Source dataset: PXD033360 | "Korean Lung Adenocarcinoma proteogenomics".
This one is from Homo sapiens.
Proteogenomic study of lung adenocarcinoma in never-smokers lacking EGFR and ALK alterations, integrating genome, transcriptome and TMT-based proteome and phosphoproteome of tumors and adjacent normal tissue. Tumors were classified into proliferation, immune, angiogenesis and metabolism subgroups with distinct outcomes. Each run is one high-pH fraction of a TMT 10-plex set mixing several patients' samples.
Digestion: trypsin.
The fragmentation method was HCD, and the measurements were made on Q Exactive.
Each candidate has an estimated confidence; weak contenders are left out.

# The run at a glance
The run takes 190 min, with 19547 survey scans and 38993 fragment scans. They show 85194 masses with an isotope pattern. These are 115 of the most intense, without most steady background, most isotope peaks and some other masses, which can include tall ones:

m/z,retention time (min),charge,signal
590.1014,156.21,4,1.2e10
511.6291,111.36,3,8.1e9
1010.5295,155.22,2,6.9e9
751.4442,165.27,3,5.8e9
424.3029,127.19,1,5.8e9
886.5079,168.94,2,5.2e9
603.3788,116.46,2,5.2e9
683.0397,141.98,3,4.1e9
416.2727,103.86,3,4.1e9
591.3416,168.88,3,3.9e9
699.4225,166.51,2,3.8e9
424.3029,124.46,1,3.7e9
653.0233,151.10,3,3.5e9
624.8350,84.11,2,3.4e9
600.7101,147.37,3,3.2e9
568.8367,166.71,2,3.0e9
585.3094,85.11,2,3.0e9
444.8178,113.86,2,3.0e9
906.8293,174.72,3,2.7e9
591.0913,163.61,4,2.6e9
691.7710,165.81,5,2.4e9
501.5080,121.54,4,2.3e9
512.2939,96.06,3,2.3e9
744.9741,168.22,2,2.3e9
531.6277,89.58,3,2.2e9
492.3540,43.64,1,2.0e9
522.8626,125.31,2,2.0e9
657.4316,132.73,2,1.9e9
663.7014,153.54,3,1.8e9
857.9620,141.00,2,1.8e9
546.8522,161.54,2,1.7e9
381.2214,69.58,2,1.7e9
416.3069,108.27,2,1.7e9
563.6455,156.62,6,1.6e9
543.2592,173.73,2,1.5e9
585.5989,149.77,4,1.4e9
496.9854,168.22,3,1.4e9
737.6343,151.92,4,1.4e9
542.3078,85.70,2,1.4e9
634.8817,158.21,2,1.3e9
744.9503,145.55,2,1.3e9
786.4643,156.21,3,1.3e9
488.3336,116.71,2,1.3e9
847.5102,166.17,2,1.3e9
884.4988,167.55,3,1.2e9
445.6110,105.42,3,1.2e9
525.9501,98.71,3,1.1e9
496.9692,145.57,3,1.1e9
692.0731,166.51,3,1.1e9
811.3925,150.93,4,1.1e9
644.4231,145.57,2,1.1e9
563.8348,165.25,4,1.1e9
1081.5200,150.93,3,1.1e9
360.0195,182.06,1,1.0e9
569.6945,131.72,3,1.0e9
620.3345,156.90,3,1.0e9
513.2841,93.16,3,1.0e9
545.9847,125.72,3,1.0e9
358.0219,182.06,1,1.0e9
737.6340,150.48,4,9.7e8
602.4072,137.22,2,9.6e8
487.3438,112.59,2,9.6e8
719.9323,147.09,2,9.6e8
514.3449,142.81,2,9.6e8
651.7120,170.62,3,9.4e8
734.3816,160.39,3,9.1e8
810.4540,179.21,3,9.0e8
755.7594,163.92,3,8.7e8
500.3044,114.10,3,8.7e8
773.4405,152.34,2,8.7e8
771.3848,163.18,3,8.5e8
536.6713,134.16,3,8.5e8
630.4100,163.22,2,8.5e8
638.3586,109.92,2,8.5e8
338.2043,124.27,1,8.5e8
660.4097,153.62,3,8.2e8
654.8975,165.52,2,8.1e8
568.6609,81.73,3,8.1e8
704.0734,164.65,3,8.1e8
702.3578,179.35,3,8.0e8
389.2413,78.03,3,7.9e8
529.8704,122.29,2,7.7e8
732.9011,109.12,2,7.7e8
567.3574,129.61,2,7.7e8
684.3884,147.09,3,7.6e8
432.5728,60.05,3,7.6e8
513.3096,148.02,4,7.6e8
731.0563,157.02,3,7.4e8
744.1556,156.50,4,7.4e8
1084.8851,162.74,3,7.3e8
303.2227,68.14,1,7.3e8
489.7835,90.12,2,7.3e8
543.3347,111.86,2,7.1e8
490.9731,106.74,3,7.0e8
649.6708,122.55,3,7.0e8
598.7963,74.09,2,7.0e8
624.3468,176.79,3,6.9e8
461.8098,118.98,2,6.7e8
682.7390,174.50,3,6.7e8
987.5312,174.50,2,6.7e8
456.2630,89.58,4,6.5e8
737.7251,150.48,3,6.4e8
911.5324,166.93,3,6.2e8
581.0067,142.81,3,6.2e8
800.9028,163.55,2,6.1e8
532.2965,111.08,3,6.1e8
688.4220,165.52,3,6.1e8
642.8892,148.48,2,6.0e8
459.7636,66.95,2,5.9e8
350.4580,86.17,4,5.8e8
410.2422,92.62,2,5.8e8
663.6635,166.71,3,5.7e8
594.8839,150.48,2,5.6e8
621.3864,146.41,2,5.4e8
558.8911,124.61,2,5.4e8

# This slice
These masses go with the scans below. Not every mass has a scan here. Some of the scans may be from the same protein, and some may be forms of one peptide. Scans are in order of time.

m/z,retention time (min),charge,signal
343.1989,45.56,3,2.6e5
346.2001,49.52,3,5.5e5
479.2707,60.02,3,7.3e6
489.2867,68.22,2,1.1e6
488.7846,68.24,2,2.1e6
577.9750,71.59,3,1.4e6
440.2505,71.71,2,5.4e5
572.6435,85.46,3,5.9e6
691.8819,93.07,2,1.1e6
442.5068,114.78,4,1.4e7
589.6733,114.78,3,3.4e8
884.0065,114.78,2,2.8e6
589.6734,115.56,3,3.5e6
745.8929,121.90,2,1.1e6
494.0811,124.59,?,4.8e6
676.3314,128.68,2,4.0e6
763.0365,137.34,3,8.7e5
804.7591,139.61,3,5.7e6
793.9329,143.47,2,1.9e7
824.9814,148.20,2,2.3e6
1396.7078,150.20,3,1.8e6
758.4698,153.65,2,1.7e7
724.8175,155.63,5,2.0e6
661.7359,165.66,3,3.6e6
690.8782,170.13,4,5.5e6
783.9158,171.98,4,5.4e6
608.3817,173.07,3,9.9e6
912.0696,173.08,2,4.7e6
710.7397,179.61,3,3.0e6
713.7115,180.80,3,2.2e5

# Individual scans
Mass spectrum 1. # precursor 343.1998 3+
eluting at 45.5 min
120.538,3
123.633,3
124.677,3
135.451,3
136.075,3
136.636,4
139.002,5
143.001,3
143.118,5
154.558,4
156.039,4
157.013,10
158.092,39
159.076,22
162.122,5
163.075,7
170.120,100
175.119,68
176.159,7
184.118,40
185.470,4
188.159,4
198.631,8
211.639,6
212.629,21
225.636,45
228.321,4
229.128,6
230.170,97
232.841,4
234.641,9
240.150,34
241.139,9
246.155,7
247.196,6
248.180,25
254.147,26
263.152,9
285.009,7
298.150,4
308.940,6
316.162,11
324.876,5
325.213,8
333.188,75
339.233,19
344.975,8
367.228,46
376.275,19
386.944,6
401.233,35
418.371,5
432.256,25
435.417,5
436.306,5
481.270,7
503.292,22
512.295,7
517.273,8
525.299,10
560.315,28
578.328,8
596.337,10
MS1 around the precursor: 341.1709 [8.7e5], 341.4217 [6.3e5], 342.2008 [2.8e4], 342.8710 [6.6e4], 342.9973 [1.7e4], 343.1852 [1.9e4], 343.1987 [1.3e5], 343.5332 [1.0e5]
Sequence: (+229.16)-HTGAVSAR
Conf.: 0.99
Interpreted peaks: y1-NH3 = 158.092; internal TG = 159.076; y1 = 175.119; b1++ = 184.118; b2-H2O++ = 225.636; y2-NH3 = 229.128; whole tag = 230.170; b2++ = 234.641; y2 = 246.155; b3-H2O++ = 254.147; b3++ = 263.152; y3-NH3 = 316.162; y3 = 333.188; a1 = 339.233; b1 = 367.228; y4 = 432.256; y5 = 503.292; b3 = 525.299; y6 = 560.315; b4-H2O = 578.328; b4 = 596.337

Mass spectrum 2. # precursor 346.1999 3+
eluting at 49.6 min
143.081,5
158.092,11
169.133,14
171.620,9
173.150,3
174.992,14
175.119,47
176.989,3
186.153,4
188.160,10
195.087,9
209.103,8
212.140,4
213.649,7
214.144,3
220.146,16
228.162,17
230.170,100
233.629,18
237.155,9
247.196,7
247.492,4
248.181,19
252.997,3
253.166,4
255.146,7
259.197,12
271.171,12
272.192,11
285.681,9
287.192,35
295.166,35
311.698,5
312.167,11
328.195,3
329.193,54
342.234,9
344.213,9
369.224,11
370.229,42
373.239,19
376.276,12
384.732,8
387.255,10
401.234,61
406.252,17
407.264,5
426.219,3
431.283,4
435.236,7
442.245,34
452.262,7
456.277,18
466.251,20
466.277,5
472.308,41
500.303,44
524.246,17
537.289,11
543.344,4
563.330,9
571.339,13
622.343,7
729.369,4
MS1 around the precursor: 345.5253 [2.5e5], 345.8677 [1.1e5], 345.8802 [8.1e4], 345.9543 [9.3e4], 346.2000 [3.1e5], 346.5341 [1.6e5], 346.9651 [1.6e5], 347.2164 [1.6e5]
Sequence: (+229.16)-GGGVAHGPR
Conf.: 0.99
Interpreted peaks: y1-NH3 = 158.092; y1 = 175.119; whole tag = 230.170; y4++ = 233.629; y2-NH3 = 255.146; a1 = 259.197; b1 = 287.192; y3-NH3 = 312.167; y3 = 329.193; b2 = 344.213; a3 = 373.239; b3 = 401.234; y4 = 466.251; a4 = 472.308; b4 = 500.303; y5 = 537.289; a5 = 543.344; b5 = 571.339

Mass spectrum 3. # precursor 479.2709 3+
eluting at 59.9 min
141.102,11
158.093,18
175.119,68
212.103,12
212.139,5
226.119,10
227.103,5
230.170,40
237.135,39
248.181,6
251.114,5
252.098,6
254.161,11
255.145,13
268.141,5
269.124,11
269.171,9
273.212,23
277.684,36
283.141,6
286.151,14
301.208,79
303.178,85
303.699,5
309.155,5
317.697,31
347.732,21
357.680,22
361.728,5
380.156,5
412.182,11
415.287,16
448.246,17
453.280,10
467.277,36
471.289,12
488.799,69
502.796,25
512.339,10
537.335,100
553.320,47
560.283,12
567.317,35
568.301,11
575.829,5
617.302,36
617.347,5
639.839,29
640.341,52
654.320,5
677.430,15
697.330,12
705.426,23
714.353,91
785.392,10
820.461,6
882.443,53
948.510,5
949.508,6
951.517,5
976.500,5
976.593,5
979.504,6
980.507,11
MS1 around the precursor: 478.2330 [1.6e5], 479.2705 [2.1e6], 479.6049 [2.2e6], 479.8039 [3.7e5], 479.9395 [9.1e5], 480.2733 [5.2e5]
Sequence: (+229.16)-APRPAPGGAEQR
Conf.: 0.99
Interpreted peaks: y1-NH3 = 158.093; y1 = 175.119; internal PGG = 212.103; internal APG = 226.119; whole tag = 230.170; internal PR = 254.161; b3-NH3++ = 269.171; a1 = 273.212; b3++ = 277.684; internal APGG = 283.141; y2-NH3 = 286.151; b1 = 301.208; y2 = 303.178; y6++ = 309.155; b4-NH3++ = 317.697; y7++ = 357.680; b5++ = 361.728; internal PGGAE = 412.182; b8++ = 467.277; b9++ = 502.796; b3-NH3 = 537.335; y5 = 560.283; b10++ = 567.317; y11++ = 568.301; y6 = 617.302; y7-NH3 = 697.330; b5-NH3 = 705.426; y7 = 714.353; y8 = 785.392; y9 = 882.443

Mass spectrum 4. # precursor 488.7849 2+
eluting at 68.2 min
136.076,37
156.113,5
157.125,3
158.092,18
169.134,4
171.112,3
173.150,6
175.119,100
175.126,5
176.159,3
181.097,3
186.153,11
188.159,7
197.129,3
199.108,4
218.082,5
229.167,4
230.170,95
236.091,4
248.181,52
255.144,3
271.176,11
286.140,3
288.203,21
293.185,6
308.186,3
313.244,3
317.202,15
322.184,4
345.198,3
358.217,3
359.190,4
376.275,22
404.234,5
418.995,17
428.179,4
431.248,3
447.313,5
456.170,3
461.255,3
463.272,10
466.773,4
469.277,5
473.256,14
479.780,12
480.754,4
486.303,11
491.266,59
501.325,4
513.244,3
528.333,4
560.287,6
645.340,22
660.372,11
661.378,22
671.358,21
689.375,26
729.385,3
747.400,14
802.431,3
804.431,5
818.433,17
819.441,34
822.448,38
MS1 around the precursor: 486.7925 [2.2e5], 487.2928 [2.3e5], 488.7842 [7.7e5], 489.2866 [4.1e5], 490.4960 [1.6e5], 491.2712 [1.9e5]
Sequence: (+229.16)-SSSPTIR
Conf.: 0.50
Interpreted peaks: y1-NH3 = 158.092; y1 = 175.119; whole tag = 230.170; y2-NH3 = 271.176; internal SPT = 286.140; y2 = 288.203; b1 = 317.202; b2 = 404.234; a3 = 463.272; y4-NH3 = 469.277; b3-H2O = 473.256; parent-H2O++ = 479.780; y4 = 486.303; b3 = 491.266; y6 = 660.372; b5-H2O = 671.358

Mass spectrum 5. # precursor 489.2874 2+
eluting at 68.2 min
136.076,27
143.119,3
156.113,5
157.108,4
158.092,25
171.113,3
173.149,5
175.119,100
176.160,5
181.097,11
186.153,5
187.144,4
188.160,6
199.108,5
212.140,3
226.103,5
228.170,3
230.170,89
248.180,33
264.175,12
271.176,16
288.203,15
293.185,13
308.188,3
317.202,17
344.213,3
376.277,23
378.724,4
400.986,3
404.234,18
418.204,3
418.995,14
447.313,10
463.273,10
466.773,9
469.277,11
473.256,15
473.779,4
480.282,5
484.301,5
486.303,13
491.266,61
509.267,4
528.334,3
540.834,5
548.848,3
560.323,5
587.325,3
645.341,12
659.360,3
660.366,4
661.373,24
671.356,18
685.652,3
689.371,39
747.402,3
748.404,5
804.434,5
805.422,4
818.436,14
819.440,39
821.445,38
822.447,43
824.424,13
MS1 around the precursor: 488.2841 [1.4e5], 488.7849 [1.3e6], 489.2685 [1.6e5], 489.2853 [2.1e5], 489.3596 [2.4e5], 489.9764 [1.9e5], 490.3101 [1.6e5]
Sequence: (+229.16)-SSSPTIR via the M+1 peak
Conf.: 0.95
Interpreted peaks: y1-H2O = 157.108; y1-NH3 = 158.092; y1 = 175.119; whole tag = 230.170; y2-NH3 = 271.176; y2 = 288.203; b1 = 317.202; b2 = 404.234; a3 = 463.273; y4-NH3 = 469.277; b3-H2O = 473.256; y4 = 486.303; b3 = 491.266; y6 = 660.366; a5 = 661.373; b5-H2O = 671.356; b5 = 689.371

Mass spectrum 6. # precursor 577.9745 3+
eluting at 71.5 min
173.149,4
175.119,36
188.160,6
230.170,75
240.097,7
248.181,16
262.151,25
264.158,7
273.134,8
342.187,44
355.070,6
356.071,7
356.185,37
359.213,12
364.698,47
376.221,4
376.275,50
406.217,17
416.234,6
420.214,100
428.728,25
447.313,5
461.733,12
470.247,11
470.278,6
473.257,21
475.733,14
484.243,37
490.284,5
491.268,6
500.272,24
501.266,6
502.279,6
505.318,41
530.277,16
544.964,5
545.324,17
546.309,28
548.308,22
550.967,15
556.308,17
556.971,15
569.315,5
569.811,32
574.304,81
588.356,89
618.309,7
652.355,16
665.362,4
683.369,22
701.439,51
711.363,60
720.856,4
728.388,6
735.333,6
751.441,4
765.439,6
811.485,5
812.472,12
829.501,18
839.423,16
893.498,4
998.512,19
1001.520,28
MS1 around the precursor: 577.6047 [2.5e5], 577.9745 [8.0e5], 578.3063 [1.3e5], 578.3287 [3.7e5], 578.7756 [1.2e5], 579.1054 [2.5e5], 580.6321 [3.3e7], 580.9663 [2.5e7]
Sequence: (+229.16)-EGGTHQQLM(+15.99)EK(+229.16)
Conf.: 0.99
Interpreted peaks: whole tag = 230.170; b5++ = 356.185; b1 = 359.213; y1 = 376.275; b2 = 416.234; b6++ = 420.214; b3 = 473.257; b7-NH3++ = 475.733; b7++ = 484.243; y6-H2O++ = 502.279; y2 = 505.318; a4 = 546.309; b4 = 574.304; y3-CH4SO = 588.356; y3 = 652.355; a5 = 683.369; y4-CH4SO = 701.439; b5 = 711.363; y4 = 765.439; y5-CH4SO = 829.501; b6 = 839.423; y5 = 893.498

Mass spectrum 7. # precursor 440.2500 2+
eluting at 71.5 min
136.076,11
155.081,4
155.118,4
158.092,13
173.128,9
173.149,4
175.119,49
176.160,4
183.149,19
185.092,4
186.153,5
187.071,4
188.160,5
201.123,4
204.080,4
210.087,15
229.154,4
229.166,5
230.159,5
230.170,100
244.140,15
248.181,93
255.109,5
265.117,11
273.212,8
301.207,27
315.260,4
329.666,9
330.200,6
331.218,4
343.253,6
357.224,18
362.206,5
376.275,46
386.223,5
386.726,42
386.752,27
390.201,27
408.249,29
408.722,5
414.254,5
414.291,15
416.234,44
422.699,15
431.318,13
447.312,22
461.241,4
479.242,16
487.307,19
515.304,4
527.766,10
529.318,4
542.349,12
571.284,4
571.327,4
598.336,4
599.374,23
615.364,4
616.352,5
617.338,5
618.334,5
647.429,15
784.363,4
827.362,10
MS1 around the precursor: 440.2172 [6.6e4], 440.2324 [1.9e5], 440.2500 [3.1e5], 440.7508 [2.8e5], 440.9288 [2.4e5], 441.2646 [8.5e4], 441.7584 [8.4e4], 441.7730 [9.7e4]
Sequence: none found

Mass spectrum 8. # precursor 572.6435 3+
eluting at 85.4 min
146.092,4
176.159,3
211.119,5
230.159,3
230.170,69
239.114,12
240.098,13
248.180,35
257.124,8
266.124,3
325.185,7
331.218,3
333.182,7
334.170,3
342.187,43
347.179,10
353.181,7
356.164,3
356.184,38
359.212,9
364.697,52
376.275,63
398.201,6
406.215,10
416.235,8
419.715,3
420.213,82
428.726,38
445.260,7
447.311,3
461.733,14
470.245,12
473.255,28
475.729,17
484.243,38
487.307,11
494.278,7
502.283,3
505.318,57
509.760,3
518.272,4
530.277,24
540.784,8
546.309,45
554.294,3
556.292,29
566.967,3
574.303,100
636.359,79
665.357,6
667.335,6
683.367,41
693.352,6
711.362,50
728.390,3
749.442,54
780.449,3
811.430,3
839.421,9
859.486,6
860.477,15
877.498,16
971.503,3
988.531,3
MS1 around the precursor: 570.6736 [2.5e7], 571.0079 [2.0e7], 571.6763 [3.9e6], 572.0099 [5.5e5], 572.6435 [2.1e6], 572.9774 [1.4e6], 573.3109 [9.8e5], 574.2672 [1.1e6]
Against scan 6, the neutral mass is about 15.99 Da lighter. Shared peaks include scan 6's b4, b5, b5++, b6, b6++, b7++, y1 and y2. Moved by the same mass: that scan's y3 to 636.359, y4 to 749.442, y5 to 877.498.
Sequence: (+229.16)-EGGTHQQLMEK(+229.16)
Conf.: 0.99
Interpreted peaks: internal TH-CO = 211.119; whole tag = 230.170; internal TH = 239.114; internal QQ = 257.124; internal HQ = 266.124; a1 = 331.218; b5-H2O++ = 347.179; b5++ = 356.184; b1 = 359.212; y1 = 376.275; b2 = 416.235; b6++ = 420.213; a3 = 445.260; b3 = 473.255; b7-NH3++ = 475.729; b7++ = 484.243; y2-H2O = 487.307; y6-H2O++ = 494.278; y2 = 505.318; b8++ = 540.784; a4 = 546.309; b4-H2O = 556.292; parent-NH3+++ = 566.967; b4 = 574.303; y3 = 636.359; a5 = 683.367; b5-H2O = 693.352; b5 = 711.362; y4 = 749.442; a6 = 811.430; b6 = 839.421; y5-H2O = 859.486; y5-NH3 = 860.477; y5 = 877.498; y6-NH3 = 988.531

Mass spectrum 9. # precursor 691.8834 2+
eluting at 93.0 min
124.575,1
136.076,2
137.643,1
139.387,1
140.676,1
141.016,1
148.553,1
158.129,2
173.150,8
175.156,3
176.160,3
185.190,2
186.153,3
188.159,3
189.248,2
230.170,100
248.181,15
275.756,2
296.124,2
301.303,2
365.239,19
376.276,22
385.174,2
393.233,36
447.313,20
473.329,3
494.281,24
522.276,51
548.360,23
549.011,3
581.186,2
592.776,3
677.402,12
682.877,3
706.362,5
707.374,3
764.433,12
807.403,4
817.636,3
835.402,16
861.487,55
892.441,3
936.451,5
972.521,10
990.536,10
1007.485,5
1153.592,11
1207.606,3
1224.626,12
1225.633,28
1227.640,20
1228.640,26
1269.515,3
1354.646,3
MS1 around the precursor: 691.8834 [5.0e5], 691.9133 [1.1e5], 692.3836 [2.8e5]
Sequence: (+229.16)-YEPSETAK(+229.16)
Conf.: 0.99
Interpreted peaks: Imm-Y = 136.076; whole tag = 230.170; a1 = 365.239; y1 = 376.276; b1 = 393.233; y2 = 447.313; a2 = 494.281; b2 = 522.276; y3 = 548.360; y4 = 677.402; parent-H2O++ = 682.877; b4 = 706.362; y5 = 764.433; a5 = 807.403; b5 = 835.402; y6 = 861.487; b6 = 936.451; y7-H2O = 972.521; y7 = 990.536; b7 = 1007.485

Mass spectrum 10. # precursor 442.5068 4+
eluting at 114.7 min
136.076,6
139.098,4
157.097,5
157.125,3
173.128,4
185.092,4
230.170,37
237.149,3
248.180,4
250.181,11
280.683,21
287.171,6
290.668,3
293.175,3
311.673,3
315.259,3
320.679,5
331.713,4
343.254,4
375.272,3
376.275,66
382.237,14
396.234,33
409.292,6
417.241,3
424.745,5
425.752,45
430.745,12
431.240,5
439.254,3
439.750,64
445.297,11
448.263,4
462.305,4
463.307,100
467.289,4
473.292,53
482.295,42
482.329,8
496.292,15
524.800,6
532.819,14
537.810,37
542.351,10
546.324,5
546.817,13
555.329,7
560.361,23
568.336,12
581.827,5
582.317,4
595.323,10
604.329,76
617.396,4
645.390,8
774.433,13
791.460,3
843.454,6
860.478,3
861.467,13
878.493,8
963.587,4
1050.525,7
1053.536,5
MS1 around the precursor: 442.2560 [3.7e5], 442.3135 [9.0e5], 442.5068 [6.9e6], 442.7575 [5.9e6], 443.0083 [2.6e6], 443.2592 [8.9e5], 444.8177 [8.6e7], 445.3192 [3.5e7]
Sequence: (+229.16)-IRYESLTDPSK(+229.16)
Conf.: 0.99
Interpreted peaks: Imm-Y = 136.076; internal PS-CO = 157.097; internal PS = 185.092; whole tag = 230.170; b2++ = 250.181; y3++ = 280.683; a1 = 315.259; b3++ = 331.713; b1 = 343.254; y1 = 376.275; b4++ = 396.234; b5-H2O++ = 430.745; b5-NH3++ = 431.240; b5++ = 439.750; y2-H2O = 445.297; y2 = 463.307; b2-NH3 = 482.329; b6++ = 496.292; b7-H2O++ = 537.810; y3-H2O = 542.351; b7++ = 546.817; y3 = 560.361; b8-H2O++ = 595.323; b8++ = 604.329; b3-NH3 = 645.390; b4-NH3 = 774.433; b4 = 791.460; b5-H2O = 860.478; b5-NH3 = 861.467; b5 = 878.493

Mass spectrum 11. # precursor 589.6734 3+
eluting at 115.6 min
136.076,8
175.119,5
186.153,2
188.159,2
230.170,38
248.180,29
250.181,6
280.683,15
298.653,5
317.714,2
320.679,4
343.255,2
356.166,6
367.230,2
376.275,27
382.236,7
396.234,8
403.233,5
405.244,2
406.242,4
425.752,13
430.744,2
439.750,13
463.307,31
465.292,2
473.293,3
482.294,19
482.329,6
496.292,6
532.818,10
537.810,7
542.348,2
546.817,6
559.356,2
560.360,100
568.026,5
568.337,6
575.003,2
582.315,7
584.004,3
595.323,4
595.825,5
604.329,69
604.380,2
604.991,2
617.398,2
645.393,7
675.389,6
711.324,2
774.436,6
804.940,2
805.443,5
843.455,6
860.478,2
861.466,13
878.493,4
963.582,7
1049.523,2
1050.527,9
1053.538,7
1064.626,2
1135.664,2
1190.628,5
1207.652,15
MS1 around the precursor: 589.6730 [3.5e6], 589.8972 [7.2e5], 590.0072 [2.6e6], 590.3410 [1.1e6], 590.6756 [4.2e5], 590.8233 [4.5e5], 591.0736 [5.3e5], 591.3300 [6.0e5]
The same neutral mass as scan 10, in a different charge state. The peaks in common include that scan's b5++, b6++, b7++, b8++, y1, y2, y3 and y3++.
Sequence: (+229.16)-IRYESLTDPSK(+229.16)
Conf.: 0.99
Interpreted peaks: Imm-Y = 136.076; whole tag = 230.170; b2++ = 250.181; y3++ = 280.683; b1 = 343.255; y1 = 376.275; b4++ = 396.234; b5-H2O++ = 430.744; b5++ = 439.750; y2 = 463.307; b2-NH3 = 482.329; b6++ = 496.292; b7-H2O++ = 537.810; y3-H2O = 542.348; b7++ = 546.817; y3 = 560.360; b8-H2O++ = 595.323; b8-H2O++ iso1 = 595.825; b8++ = 604.329; b3-NH3 = 645.393; y4 = 675.389; b4-NH3 = 774.436; b5-H2O = 860.478; b5-NH3 = 861.466; b5 = 878.493; b8-NH3 = 1190.628; b8 = 1207.652

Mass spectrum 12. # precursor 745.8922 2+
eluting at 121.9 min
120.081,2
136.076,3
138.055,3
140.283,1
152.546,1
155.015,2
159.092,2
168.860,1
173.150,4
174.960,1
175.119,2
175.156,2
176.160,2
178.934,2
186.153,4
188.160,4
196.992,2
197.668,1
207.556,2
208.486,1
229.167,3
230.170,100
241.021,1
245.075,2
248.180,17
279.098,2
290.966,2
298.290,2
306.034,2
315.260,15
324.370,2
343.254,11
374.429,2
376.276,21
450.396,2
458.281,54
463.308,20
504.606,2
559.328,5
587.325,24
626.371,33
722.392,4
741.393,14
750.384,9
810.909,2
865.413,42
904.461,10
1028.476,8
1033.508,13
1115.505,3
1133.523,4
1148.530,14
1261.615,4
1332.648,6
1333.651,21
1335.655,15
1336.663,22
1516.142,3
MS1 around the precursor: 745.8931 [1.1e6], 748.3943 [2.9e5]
Sequence: (+229.16)-IDEYDYSK(+229.16)
Conf.: 0.99
Interpreted peaks: Imm-Y = 136.076; whole tag = 230.170; internal DE = 245.075; internal YD = 279.098; a1 = 315.260; b1 = 343.254; y1 = 376.276; b2 = 458.281; y2 = 463.308; a3 = 559.328; b3 = 587.325; y3 = 626.371; a4 = 722.392; y4 = 741.393; b4 = 750.384; b5 = 865.413; y5 = 904.461; b6 = 1028.476; y6 = 1033.508; b7 = 1115.505; y7 = 1148.530

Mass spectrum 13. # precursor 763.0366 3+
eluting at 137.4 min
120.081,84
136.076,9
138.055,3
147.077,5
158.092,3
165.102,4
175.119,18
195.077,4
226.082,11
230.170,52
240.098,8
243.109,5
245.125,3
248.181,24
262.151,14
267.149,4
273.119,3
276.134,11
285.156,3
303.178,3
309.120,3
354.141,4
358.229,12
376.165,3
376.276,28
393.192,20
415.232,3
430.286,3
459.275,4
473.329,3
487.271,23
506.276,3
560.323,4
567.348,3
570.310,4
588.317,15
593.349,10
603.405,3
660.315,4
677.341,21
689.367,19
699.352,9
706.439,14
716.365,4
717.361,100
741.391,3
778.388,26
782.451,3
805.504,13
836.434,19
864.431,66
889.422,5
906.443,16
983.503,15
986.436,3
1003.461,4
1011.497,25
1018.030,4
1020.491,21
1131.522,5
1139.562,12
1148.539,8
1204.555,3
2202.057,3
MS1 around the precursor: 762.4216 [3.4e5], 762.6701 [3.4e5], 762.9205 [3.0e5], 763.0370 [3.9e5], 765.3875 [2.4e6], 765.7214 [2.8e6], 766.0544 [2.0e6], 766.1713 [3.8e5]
Sequence: (+229.16)-QETEFFQQNQTGNIMSR
Conf.: 0.99
Interpreted peaks: Imm-F = 120.081; y1-NH3 = 158.092; y1 = 175.119; whole tag = 230.170; internal QN = 243.109; y2-NH3 = 245.125; y2 = 262.151; internal TGN = 273.119; internal FQ = 276.134; internal GNI = 285.156; b1 = 358.229; y3-NH3 = 376.165; y3 = 393.192; a2 = 459.275; b2 = 487.271; y4 = 506.276; a3 = 560.323; b3-H2O = 570.310; b3 = 588.317; y6-NH3 = 660.315; y6 = 677.341; a4 = 689.367; b4-H2O = 699.352; b4 = 717.361; y7 = 778.388; a5 = 836.434; b5 = 864.431; y8-NH3 = 889.422; y8 = 906.443; a6 = 983.503; y9-NH3 = 1003.461; b6 = 1011.497; y9 = 1020.491; y10-NH3 = 1131.522; b7 = 1139.562; y10 = 1148.539

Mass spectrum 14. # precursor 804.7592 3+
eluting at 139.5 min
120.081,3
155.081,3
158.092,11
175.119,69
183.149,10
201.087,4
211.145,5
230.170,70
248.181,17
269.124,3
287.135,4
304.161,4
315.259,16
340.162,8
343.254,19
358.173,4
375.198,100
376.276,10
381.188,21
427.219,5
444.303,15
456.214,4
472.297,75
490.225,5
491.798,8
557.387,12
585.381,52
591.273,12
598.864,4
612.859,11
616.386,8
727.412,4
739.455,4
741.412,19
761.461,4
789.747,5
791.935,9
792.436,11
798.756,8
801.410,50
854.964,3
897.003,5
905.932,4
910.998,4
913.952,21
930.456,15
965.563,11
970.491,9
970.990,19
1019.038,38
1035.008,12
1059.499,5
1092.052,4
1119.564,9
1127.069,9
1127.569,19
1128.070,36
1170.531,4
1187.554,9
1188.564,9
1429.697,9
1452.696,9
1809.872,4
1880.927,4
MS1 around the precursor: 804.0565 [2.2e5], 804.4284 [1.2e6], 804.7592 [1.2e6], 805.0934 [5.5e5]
Sequence: (+229.16)-LEIPGSRLEQEEPLTDAER via the M+1 peak
Conf.: 0.99
Interpreted peaks: internal PG = 155.081; y1-NH3 = 158.092; y1 = 175.119; internal IP-CO = 183.149; internal AE = 201.087; internal IP = 211.145; whole tag = 230.170; y2-NH3 = 287.135; y2 = 304.161; a1 = 315.259; b1 = 343.254; y3-NH3 = 358.173; y3 = 375.198; internal PLTD = 427.219; a2 = 444.303; b2 = 472.297; y4 = 490.225; b7++ = 491.798; a3 = 557.387; b3 = 585.381; y5 = 591.273; b9++ = 612.859; b5 = 739.455; b11++ = 741.412; parent-NH3+++ = 798.756; y7 = 801.410; b14++ = 910.998; y16++ = 913.952; y8 = 930.456; b7-NH3 = 965.563; y17++ = 970.491; y17++ iso1 = 970.990; b16++ = 1019.038; y18++ = 1035.008; y9 = 1059.499; y10-NH3 = 1170.531; y10 = 1187.554; y10 iso1 = 1188.564; y16-NH3 = 1809.872

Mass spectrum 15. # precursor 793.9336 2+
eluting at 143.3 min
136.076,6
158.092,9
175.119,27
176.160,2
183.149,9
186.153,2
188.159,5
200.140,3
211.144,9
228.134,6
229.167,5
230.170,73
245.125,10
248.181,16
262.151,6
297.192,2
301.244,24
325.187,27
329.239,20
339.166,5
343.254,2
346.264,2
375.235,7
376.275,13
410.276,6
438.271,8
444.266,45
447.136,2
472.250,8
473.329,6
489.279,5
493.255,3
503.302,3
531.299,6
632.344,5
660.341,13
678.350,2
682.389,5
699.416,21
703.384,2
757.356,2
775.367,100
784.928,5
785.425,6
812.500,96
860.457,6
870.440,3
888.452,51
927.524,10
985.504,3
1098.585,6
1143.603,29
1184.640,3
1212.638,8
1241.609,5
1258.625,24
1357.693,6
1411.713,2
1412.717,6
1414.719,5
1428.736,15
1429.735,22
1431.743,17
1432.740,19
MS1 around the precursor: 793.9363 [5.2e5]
Sequence: (+229.16)-VDSEDLPLNISR
Conf.: 0.98
Interpreted peaks: y1-NH3 = 158.092; y1 = 175.119; internal LP-CO = 183.149; internal LN-CO = 200.140; internal LP = 211.144; internal LN = 228.134; whole tag = 230.170; y2-NH3 = 245.125; y2 = 262.151; a1 = 301.244; internal PLN = 325.187; b1 = 329.239; y3 = 375.235; internal LPLN = 438.271; b2 = 444.266; internal DSED = 447.136; y4-NH3 = 472.250; y4 = 489.279; a3 = 503.302; b3 = 531.299; a4 = 632.344; b4 = 660.341; y6-NH3 = 682.389; y6 = 699.416; b5-H2O = 757.356; b5 = 775.367; parent-H2O++ = 784.928; parent-NH3++ = 785.425; y7 = 812.500; a6 = 860.457; b6-H2O = 870.440; b6 = 888.452; y8 = 927.524; b7 = 985.504; b8 = 1098.585; y10 = 1143.603; a9 = 1184.640; b9 = 1212.638; y11-NH3 = 1241.609; y11 = 1258.625

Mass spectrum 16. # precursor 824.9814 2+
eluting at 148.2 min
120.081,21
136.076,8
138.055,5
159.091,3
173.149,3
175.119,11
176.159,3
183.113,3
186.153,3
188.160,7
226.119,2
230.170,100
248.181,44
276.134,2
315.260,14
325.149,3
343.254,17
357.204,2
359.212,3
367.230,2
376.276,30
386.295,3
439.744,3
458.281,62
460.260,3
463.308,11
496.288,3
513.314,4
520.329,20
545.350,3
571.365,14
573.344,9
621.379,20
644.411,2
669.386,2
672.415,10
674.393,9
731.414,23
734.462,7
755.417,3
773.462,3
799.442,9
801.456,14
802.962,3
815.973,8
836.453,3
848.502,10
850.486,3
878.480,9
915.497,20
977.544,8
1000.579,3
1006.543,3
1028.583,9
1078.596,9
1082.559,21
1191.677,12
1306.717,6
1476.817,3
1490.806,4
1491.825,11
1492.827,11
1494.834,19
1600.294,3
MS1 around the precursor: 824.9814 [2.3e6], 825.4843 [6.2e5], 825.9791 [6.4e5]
Sequence: (+229.16)-LDLTENLTGSK(+229.16)
Conf.: 0.99
Interpreted peaks: whole tag = 230.170; a1 = 315.260; b1 = 343.254; y1 = 376.276; b2 = 458.281; y2 = 463.308; y3 = 520.329; b3 = 571.365; y4 = 621.379; b4 = 672.415; y5 = 734.462; a5 = 773.462; b5 = 801.456; parent-H2O++ = 815.973; y6 = 848.502; b6 = 915.497; y7 = 977.544; b7 = 1028.583; y8 = 1078.596; y9 = 1191.677; y10 = 1306.717

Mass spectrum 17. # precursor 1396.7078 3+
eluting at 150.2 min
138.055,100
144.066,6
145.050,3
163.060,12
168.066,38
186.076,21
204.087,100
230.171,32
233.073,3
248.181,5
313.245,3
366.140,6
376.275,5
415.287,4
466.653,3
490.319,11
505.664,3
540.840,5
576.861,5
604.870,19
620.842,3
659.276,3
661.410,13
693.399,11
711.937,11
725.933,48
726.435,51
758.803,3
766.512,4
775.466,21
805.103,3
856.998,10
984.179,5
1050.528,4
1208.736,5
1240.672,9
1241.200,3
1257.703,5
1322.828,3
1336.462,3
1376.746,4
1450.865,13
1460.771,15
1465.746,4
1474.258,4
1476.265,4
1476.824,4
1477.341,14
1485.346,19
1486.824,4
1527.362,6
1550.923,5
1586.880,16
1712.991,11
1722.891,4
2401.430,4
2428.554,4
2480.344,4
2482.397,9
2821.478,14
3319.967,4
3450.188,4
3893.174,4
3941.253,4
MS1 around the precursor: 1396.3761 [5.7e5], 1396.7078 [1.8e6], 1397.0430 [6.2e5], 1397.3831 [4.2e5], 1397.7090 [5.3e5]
Sequence: (+229.16)-ARPVITVNAGLEVYPSILNQDN(+1216.42)K(+229.16) via the M+2 peak
Conf.: 0.90
Interpreted peaks: oxonium HexNAc fragment = 138.055; oxonium HexNAc fragment = 144.066; oxonium HexNAc-2H2O = 168.066; oxonium HexNAc-H2O = 186.076; oxonium HexNAc = 204.087; whole tag = 230.171; oxonium HexHexNAc = 366.140; y1 = 376.275; y2 = 490.319; b8++ = 540.840; b10++ = 604.870; y9-NH3++ = 620.842; b11++ = 661.410; b12++ = 725.933; b12++ iso1 = 726.435; b5 = 766.512; b13++ = 775.466; b14++ = 856.998; b10 = 1208.736; y9 = 1257.703; b12 = 1450.865; Y0++ = 1485.346; Y1++ = 1586.880; b14 = 1712.991

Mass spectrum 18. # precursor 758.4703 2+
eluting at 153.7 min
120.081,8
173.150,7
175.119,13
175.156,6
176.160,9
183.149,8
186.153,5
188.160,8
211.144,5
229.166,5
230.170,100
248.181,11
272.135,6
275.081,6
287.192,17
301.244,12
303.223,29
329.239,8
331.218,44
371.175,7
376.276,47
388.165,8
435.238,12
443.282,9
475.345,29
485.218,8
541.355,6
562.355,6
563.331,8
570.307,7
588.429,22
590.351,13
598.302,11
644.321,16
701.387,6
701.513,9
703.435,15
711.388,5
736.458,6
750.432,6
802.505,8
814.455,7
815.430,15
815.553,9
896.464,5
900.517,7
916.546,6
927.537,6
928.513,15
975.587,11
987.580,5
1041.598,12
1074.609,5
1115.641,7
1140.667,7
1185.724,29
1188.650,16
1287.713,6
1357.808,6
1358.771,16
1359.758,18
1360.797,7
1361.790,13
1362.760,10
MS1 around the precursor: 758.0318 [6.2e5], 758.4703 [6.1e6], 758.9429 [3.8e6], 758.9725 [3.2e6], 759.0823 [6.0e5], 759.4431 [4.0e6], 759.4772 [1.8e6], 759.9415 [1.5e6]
Sequence: (+229.16)-TPLC(+57.02)NLLVK(+229.16)
Conf.: 0.99
Interpreted peaks: whole tag = 230.170; a1 = 303.223; b1 = 331.218; internal PLC(+57.02) = 371.175; y1 = 376.276; internal LC(+57.02)N = 388.165; y2 = 475.345; internal PLC(+57.02)N = 485.218; b3 = 541.355; y3 = 588.429; internal PLC(+57.02)NL = 598.302; b4 = 701.387; y4 = 701.513; internal PLC(+57.02)NLL = 711.388; b5 = 815.430; y5 = 815.553; a6 = 900.517; b6 = 928.513; y6 = 975.587; b7 = 1041.598; b8 = 1140.667; y8 = 1185.724

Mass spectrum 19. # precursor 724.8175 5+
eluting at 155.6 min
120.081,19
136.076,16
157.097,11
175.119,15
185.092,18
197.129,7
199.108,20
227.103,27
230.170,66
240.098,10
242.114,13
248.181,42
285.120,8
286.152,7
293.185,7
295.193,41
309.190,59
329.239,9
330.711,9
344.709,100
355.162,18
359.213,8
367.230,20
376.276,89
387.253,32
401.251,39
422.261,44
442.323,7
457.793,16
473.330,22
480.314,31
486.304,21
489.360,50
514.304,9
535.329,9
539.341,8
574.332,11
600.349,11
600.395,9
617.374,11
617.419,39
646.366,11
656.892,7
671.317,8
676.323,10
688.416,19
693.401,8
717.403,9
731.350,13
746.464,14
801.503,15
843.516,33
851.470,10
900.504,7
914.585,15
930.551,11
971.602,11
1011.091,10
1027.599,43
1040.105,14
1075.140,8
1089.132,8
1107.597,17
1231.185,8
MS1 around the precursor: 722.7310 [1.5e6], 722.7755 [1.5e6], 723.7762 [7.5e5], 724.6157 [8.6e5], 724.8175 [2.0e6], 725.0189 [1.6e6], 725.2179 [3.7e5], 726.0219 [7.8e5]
Sequence: (+229.16)-HLHAILGPMLLNRPLDGVTNSLPSPEQLK(+229.16) via the M+1 peak
Conf.: 0.95
Interpreted peaks: internal GV = 157.097; internal PS = 185.092; internal PE-CO = 199.108; internal PE = 227.103; whole tag = 230.170; b3++ = 309.190; b4++ = 344.709; internal PEQ = 355.162; b1 = 367.230; y1 = 376.276; b5++ = 401.251; y5++ = 422.261; b6++ = 457.793; b2 = 480.314; b7++ = 486.304; y2 = 489.360; y7++ = 514.304; b9++ = 600.349; y3-NH3 = 600.395; b3 = 617.374; y3 = 617.419; b10++ = 656.892; b4 = 688.416; b17+++ = 693.401; y4 = 746.464; y5 = 843.516; b6 = 914.585; y6 = 930.551; b7 = 971.602; b16++ = 1011.091; y7 = 1027.599; b18++ = 1089.132; b21-H2O++ = 1231.185

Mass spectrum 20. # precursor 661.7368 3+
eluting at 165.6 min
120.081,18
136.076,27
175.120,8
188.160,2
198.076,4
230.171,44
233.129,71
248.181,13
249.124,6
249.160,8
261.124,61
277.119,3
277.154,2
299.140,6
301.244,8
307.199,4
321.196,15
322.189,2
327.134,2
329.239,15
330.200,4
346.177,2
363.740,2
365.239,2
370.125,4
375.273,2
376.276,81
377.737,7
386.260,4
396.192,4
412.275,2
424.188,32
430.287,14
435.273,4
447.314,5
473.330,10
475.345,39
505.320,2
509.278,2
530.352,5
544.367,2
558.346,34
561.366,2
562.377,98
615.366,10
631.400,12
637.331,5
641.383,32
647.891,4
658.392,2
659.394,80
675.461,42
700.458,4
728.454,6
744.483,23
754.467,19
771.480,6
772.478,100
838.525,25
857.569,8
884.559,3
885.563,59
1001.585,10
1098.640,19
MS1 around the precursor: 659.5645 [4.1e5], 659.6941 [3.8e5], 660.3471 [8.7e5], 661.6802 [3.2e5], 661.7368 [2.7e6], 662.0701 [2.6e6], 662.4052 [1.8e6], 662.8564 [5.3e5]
Sequence: (+229.16)-VTQTLIPYYISVK(+229.16)
Conf.: 0.99
Interpreted peaks: Imm-Y = 136.076; whole tag = 230.171; internal PY-CO = 233.129; internal YI-CO = 249.160; internal PY = 261.124; internal YI = 277.154; internal YY-CO = 299.140; a1 = 301.244; internal YY = 327.134; b1 = 329.239; y1 = 376.276; b2-H2O = 412.275; internal PYY = 424.188; b2 = 430.287; y2 = 475.345; a3 = 530.352; y3-H2O = 544.367; b3 = 558.346; y3 = 562.377; a4 = 631.400; b4-H2O = 641.383; b4 = 659.394; y4 = 675.461; a5 = 744.483; b5-H2O = 754.467; b5 = 772.478; y5 = 838.525; a6 = 857.569; b6 = 885.563; y6 = 1001.585; y7 = 1098.640

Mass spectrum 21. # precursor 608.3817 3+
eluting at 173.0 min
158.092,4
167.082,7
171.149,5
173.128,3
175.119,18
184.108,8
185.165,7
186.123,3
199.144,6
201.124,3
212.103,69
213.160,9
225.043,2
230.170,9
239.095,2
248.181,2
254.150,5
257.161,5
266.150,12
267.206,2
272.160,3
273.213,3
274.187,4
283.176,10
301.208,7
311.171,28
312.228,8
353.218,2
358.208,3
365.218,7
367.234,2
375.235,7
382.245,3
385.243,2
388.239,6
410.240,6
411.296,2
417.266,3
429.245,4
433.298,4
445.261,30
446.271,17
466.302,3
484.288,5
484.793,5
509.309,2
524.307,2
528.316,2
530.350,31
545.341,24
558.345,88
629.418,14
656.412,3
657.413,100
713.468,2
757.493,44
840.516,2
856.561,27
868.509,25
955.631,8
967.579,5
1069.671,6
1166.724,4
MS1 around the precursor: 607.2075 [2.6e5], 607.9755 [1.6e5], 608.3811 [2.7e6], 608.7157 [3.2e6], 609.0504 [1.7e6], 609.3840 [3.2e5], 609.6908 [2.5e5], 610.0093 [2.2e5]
Sequence: (+229.16)-ASGLVPNVVVLVATVR
Conf.: 0.99
Interpreted peaks: y1-NH3 = 158.092; internal VV-CO = 171.149; internal TV-CO = 173.128; y1 = 175.119; internal PN-CO = 184.108; internal LV-CO = 185.165; internal VV = 199.144; internal TV = 201.124; internal PN = 212.103; internal LV = 213.160; whole tag = 230.170; internal VAT-H2O = 254.150; y2-NH3 = 257.161; internal VAT = 272.160; a1 = 273.213; y2 = 274.187; b1 = 301.208; internal VPN = 311.171; internal VVL = 312.228; y3-NH3 = 358.208; internal GLVP = 367.234; y3 = 375.235; internal LVAT = 385.243; b2 = 388.239; internal VPNV = 410.240; internal VVVL = 411.296; a3 = 417.266; y4-NH3 = 429.245; b3 = 445.261; y4 = 446.271; internal PNVVV = 509.309; y5-NH3 = 528.316; a4 = 530.350; y5 = 545.341; b4 = 558.345; a5 = 629.418; b5 = 657.413; y7 = 757.493; a7 = 840.516; y8 = 856.561; b7 = 868.509; y9 = 955.631; b8 = 967.579; y10 = 1069.671; y11 = 1166.724

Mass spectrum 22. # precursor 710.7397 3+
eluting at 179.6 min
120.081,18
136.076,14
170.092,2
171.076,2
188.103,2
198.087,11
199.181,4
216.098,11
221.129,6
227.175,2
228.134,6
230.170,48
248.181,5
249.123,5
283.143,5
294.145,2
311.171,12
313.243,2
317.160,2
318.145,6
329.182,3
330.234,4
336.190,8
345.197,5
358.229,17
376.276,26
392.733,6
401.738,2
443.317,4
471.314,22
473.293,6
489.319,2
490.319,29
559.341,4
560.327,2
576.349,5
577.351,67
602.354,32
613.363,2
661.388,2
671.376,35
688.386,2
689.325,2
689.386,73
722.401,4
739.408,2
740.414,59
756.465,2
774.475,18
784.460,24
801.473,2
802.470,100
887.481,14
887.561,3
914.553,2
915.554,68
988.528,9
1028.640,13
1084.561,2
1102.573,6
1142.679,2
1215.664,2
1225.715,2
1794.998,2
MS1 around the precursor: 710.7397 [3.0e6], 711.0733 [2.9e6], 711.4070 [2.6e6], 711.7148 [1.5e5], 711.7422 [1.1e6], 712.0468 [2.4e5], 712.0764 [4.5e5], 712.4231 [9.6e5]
Sequence: (+229.16)-QLMSLIINTFYSNK(+229.16)
Conf.: 0.99
Interpreted peaks: Imm-F = 120.081; Imm-Y = 136.076; internal NT-CO = 188.103; internal NT-H2O = 198.087; internal LI-CO = 199.181; internal NT = 216.098; internal TF-CO = 221.129; internal LI = 227.175; internal IN = 228.134; whole tag = 230.170; internal TF = 249.123; internal INT-H2O = 311.171; internal INT = 329.182; a1 = 330.234; b1 = 358.229; y1 = 376.276; a2 = 443.317; b2 = 471.314; y2-NH3 = 473.293; y2 = 490.319; y3-H2O = 559.341; y3-NH3 = 560.327; y3 = 577.351; b3 = 602.354; a4 = 661.388; b4-H2O = 671.376; b4 = 689.386; y4-H2O = 722.401; y4 = 740.414; a5 = 774.475; b5-H2O = 784.460; b5 = 802.470; y5 = 887.481; a6 = 887.561; b6 = 915.554; y6 = 988.528; b7 = 1028.640; y7-H2O = 1084.561; y7 = 1102.573; b8 = 1142.679; y8 = 1215.664; b9-H2O = 1225.715

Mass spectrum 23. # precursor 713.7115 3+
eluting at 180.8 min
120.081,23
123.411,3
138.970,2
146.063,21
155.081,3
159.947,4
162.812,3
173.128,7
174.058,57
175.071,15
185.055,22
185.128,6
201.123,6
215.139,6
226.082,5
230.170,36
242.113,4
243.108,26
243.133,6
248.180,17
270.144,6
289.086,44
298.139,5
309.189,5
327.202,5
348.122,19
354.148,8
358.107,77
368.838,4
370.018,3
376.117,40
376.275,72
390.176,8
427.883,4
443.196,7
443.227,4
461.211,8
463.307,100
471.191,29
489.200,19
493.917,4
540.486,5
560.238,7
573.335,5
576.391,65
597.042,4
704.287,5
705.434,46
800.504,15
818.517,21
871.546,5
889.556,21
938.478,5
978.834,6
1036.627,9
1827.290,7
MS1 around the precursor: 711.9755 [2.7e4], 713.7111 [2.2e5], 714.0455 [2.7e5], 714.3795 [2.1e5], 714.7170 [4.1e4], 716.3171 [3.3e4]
Sequence: (+42.01)-MDSLATSINQFALELSK(+229.16)
Conf.: 0.99
Interpreted peaks: Imm-F = 120.081; a1 = 146.063; internal SL-CO = 173.128; b1 = 174.058; internal LA = 185.128; internal SL = 201.123; internal LE-CO = 215.139; whole tag = 230.170; internal NQ = 243.108; internal LE = 243.133; b2 = 289.086; a3 = 348.122; b3-H2O = 358.107; b3 = 376.117; y1 = 376.275; internal NQF = 390.176; internal SINQ = 443.227; internal NQFA = 461.211; y2 = 463.307; b4-H2O = 471.191; b4 = 489.200; b5 = 560.238; y3 = 576.391; y4 = 705.434; y5-H2O = 800.504; y5 = 818.517; y6-H2O = 871.546; y6 = 889.556; y7 = 1036.627

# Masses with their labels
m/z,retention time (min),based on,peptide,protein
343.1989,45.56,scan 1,(+229.16)-HTGAVSAR,CSDE1
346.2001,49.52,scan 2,(+229.16)-GGGVAHGPR,MRPL4
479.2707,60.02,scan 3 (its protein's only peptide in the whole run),(+229.16)-APRPAPGGAEQR,ENDOD1 (rests on one peptide)
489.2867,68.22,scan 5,(+229.16)-SSSPTIR via the M+1 peak,HTT
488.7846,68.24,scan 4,(+229.16)-SSSPTIR (uncertain),"HTT, if the peptide is right"
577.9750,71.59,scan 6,(+229.16)-EGGTHQQLM(+15.99)EK(+229.16),TAP1
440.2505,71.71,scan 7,not assigned,-
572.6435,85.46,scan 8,(+229.16)-EGGTHQQLMEK(+229.16),TAP1
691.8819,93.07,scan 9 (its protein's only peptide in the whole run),(+229.16)-YEPSETAK(+229.16),PLCD1 (rests on one peptide)
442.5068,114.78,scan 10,(+229.16)-IRYESLTDPSK(+229.16),HSP90AA1 (or a close relative)
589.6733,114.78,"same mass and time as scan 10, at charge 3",(+229.16)-IRYESLTDPSK(+229.16),HSP90AA1 (or a close relative)
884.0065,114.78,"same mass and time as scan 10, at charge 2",(+229.16)-IRYESLTDPSK(+229.16),HSP90AA1 (or a close relative)
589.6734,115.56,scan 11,(+229.16)-IRYESLTDPSK(+229.16),HSP90AA1 (or a close relative)
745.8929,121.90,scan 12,(+229.16)-IDEYDYSK(+229.16),SDHA
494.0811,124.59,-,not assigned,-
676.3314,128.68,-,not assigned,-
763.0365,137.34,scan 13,(+229.16)-QETEFFQQNQTGNIMSR,TAP1
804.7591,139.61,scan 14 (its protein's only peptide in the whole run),(+229.16)-LEIPGSRLEQEEPLTDAER via the M+1 peak,TJAP1 (rests on one peptide)
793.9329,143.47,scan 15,(+229.16)-VDSEDLPLNISR,HSP90AA1 (or a close relative)
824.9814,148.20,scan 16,(+229.16)-LDLTENLTGSK(+229.16),MKI67
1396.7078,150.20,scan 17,(+229.16)-ARPVITVNAGLEVYPSILNQDN(+1216.42)K(+229.16) via the M+2 peak,ITGAV
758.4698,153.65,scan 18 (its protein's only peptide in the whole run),(+229.16)-TPLC(+57.02)NLLVK(+229.16),DPY19L1 (rests on one peptide)
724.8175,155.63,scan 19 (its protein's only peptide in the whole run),(+229.16)-HLHAILGPMLLNRPLDGVTNSLPSPEQLK(+229.16) via the M+1 peak,PLCD1 (rests on one peptide)
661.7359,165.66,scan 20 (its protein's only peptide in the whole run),(+229.16)-VTQTLIPYYISVK(+229.16),MMRN1 (rests on one peptide)
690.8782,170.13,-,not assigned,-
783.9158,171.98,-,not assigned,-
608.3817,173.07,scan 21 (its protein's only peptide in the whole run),(+229.16)-ASGLVPNVVVLVATVR,MTHFD1L (rests on one peptide)
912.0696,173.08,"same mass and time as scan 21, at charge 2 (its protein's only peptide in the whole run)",(+229.16)-ASGLVPNVVVLVATVR,MTHFD1L (rests on one peptide)
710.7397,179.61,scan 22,(+229.16)-QLMSLIINTFYSNK(+229.16),HSP90AA1 (or a close relative)
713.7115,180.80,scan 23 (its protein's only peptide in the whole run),(+42.01)-MDSLATSINQFALELSK(+229.16),SERPINB10 (rests on one peptide)

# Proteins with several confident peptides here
- Scans 6, 8 and 13: 2 peptides of Antigen peptide transporter 1 (TAP1, Q03518). These scans cover residues 271-287 and 722-732 of its 748 residues.
- Scans 9 and 19: 2 peptides of 1-phosphatidylinositol 4,5-bisphosphate phosphodiesterase delta-1 (PLCD1, P51178). These scans cover residues 258-265 and 404-432 of its 756 residues.
- Scans 10, 11, 15 and 22: 3 peptides of Heat shock protein HSP 90-alpha (HSP90AA1, P07900). These scans cover residues 28-41, 59-69 and 389-400 of its 732 residues. Each could also come from a close relative.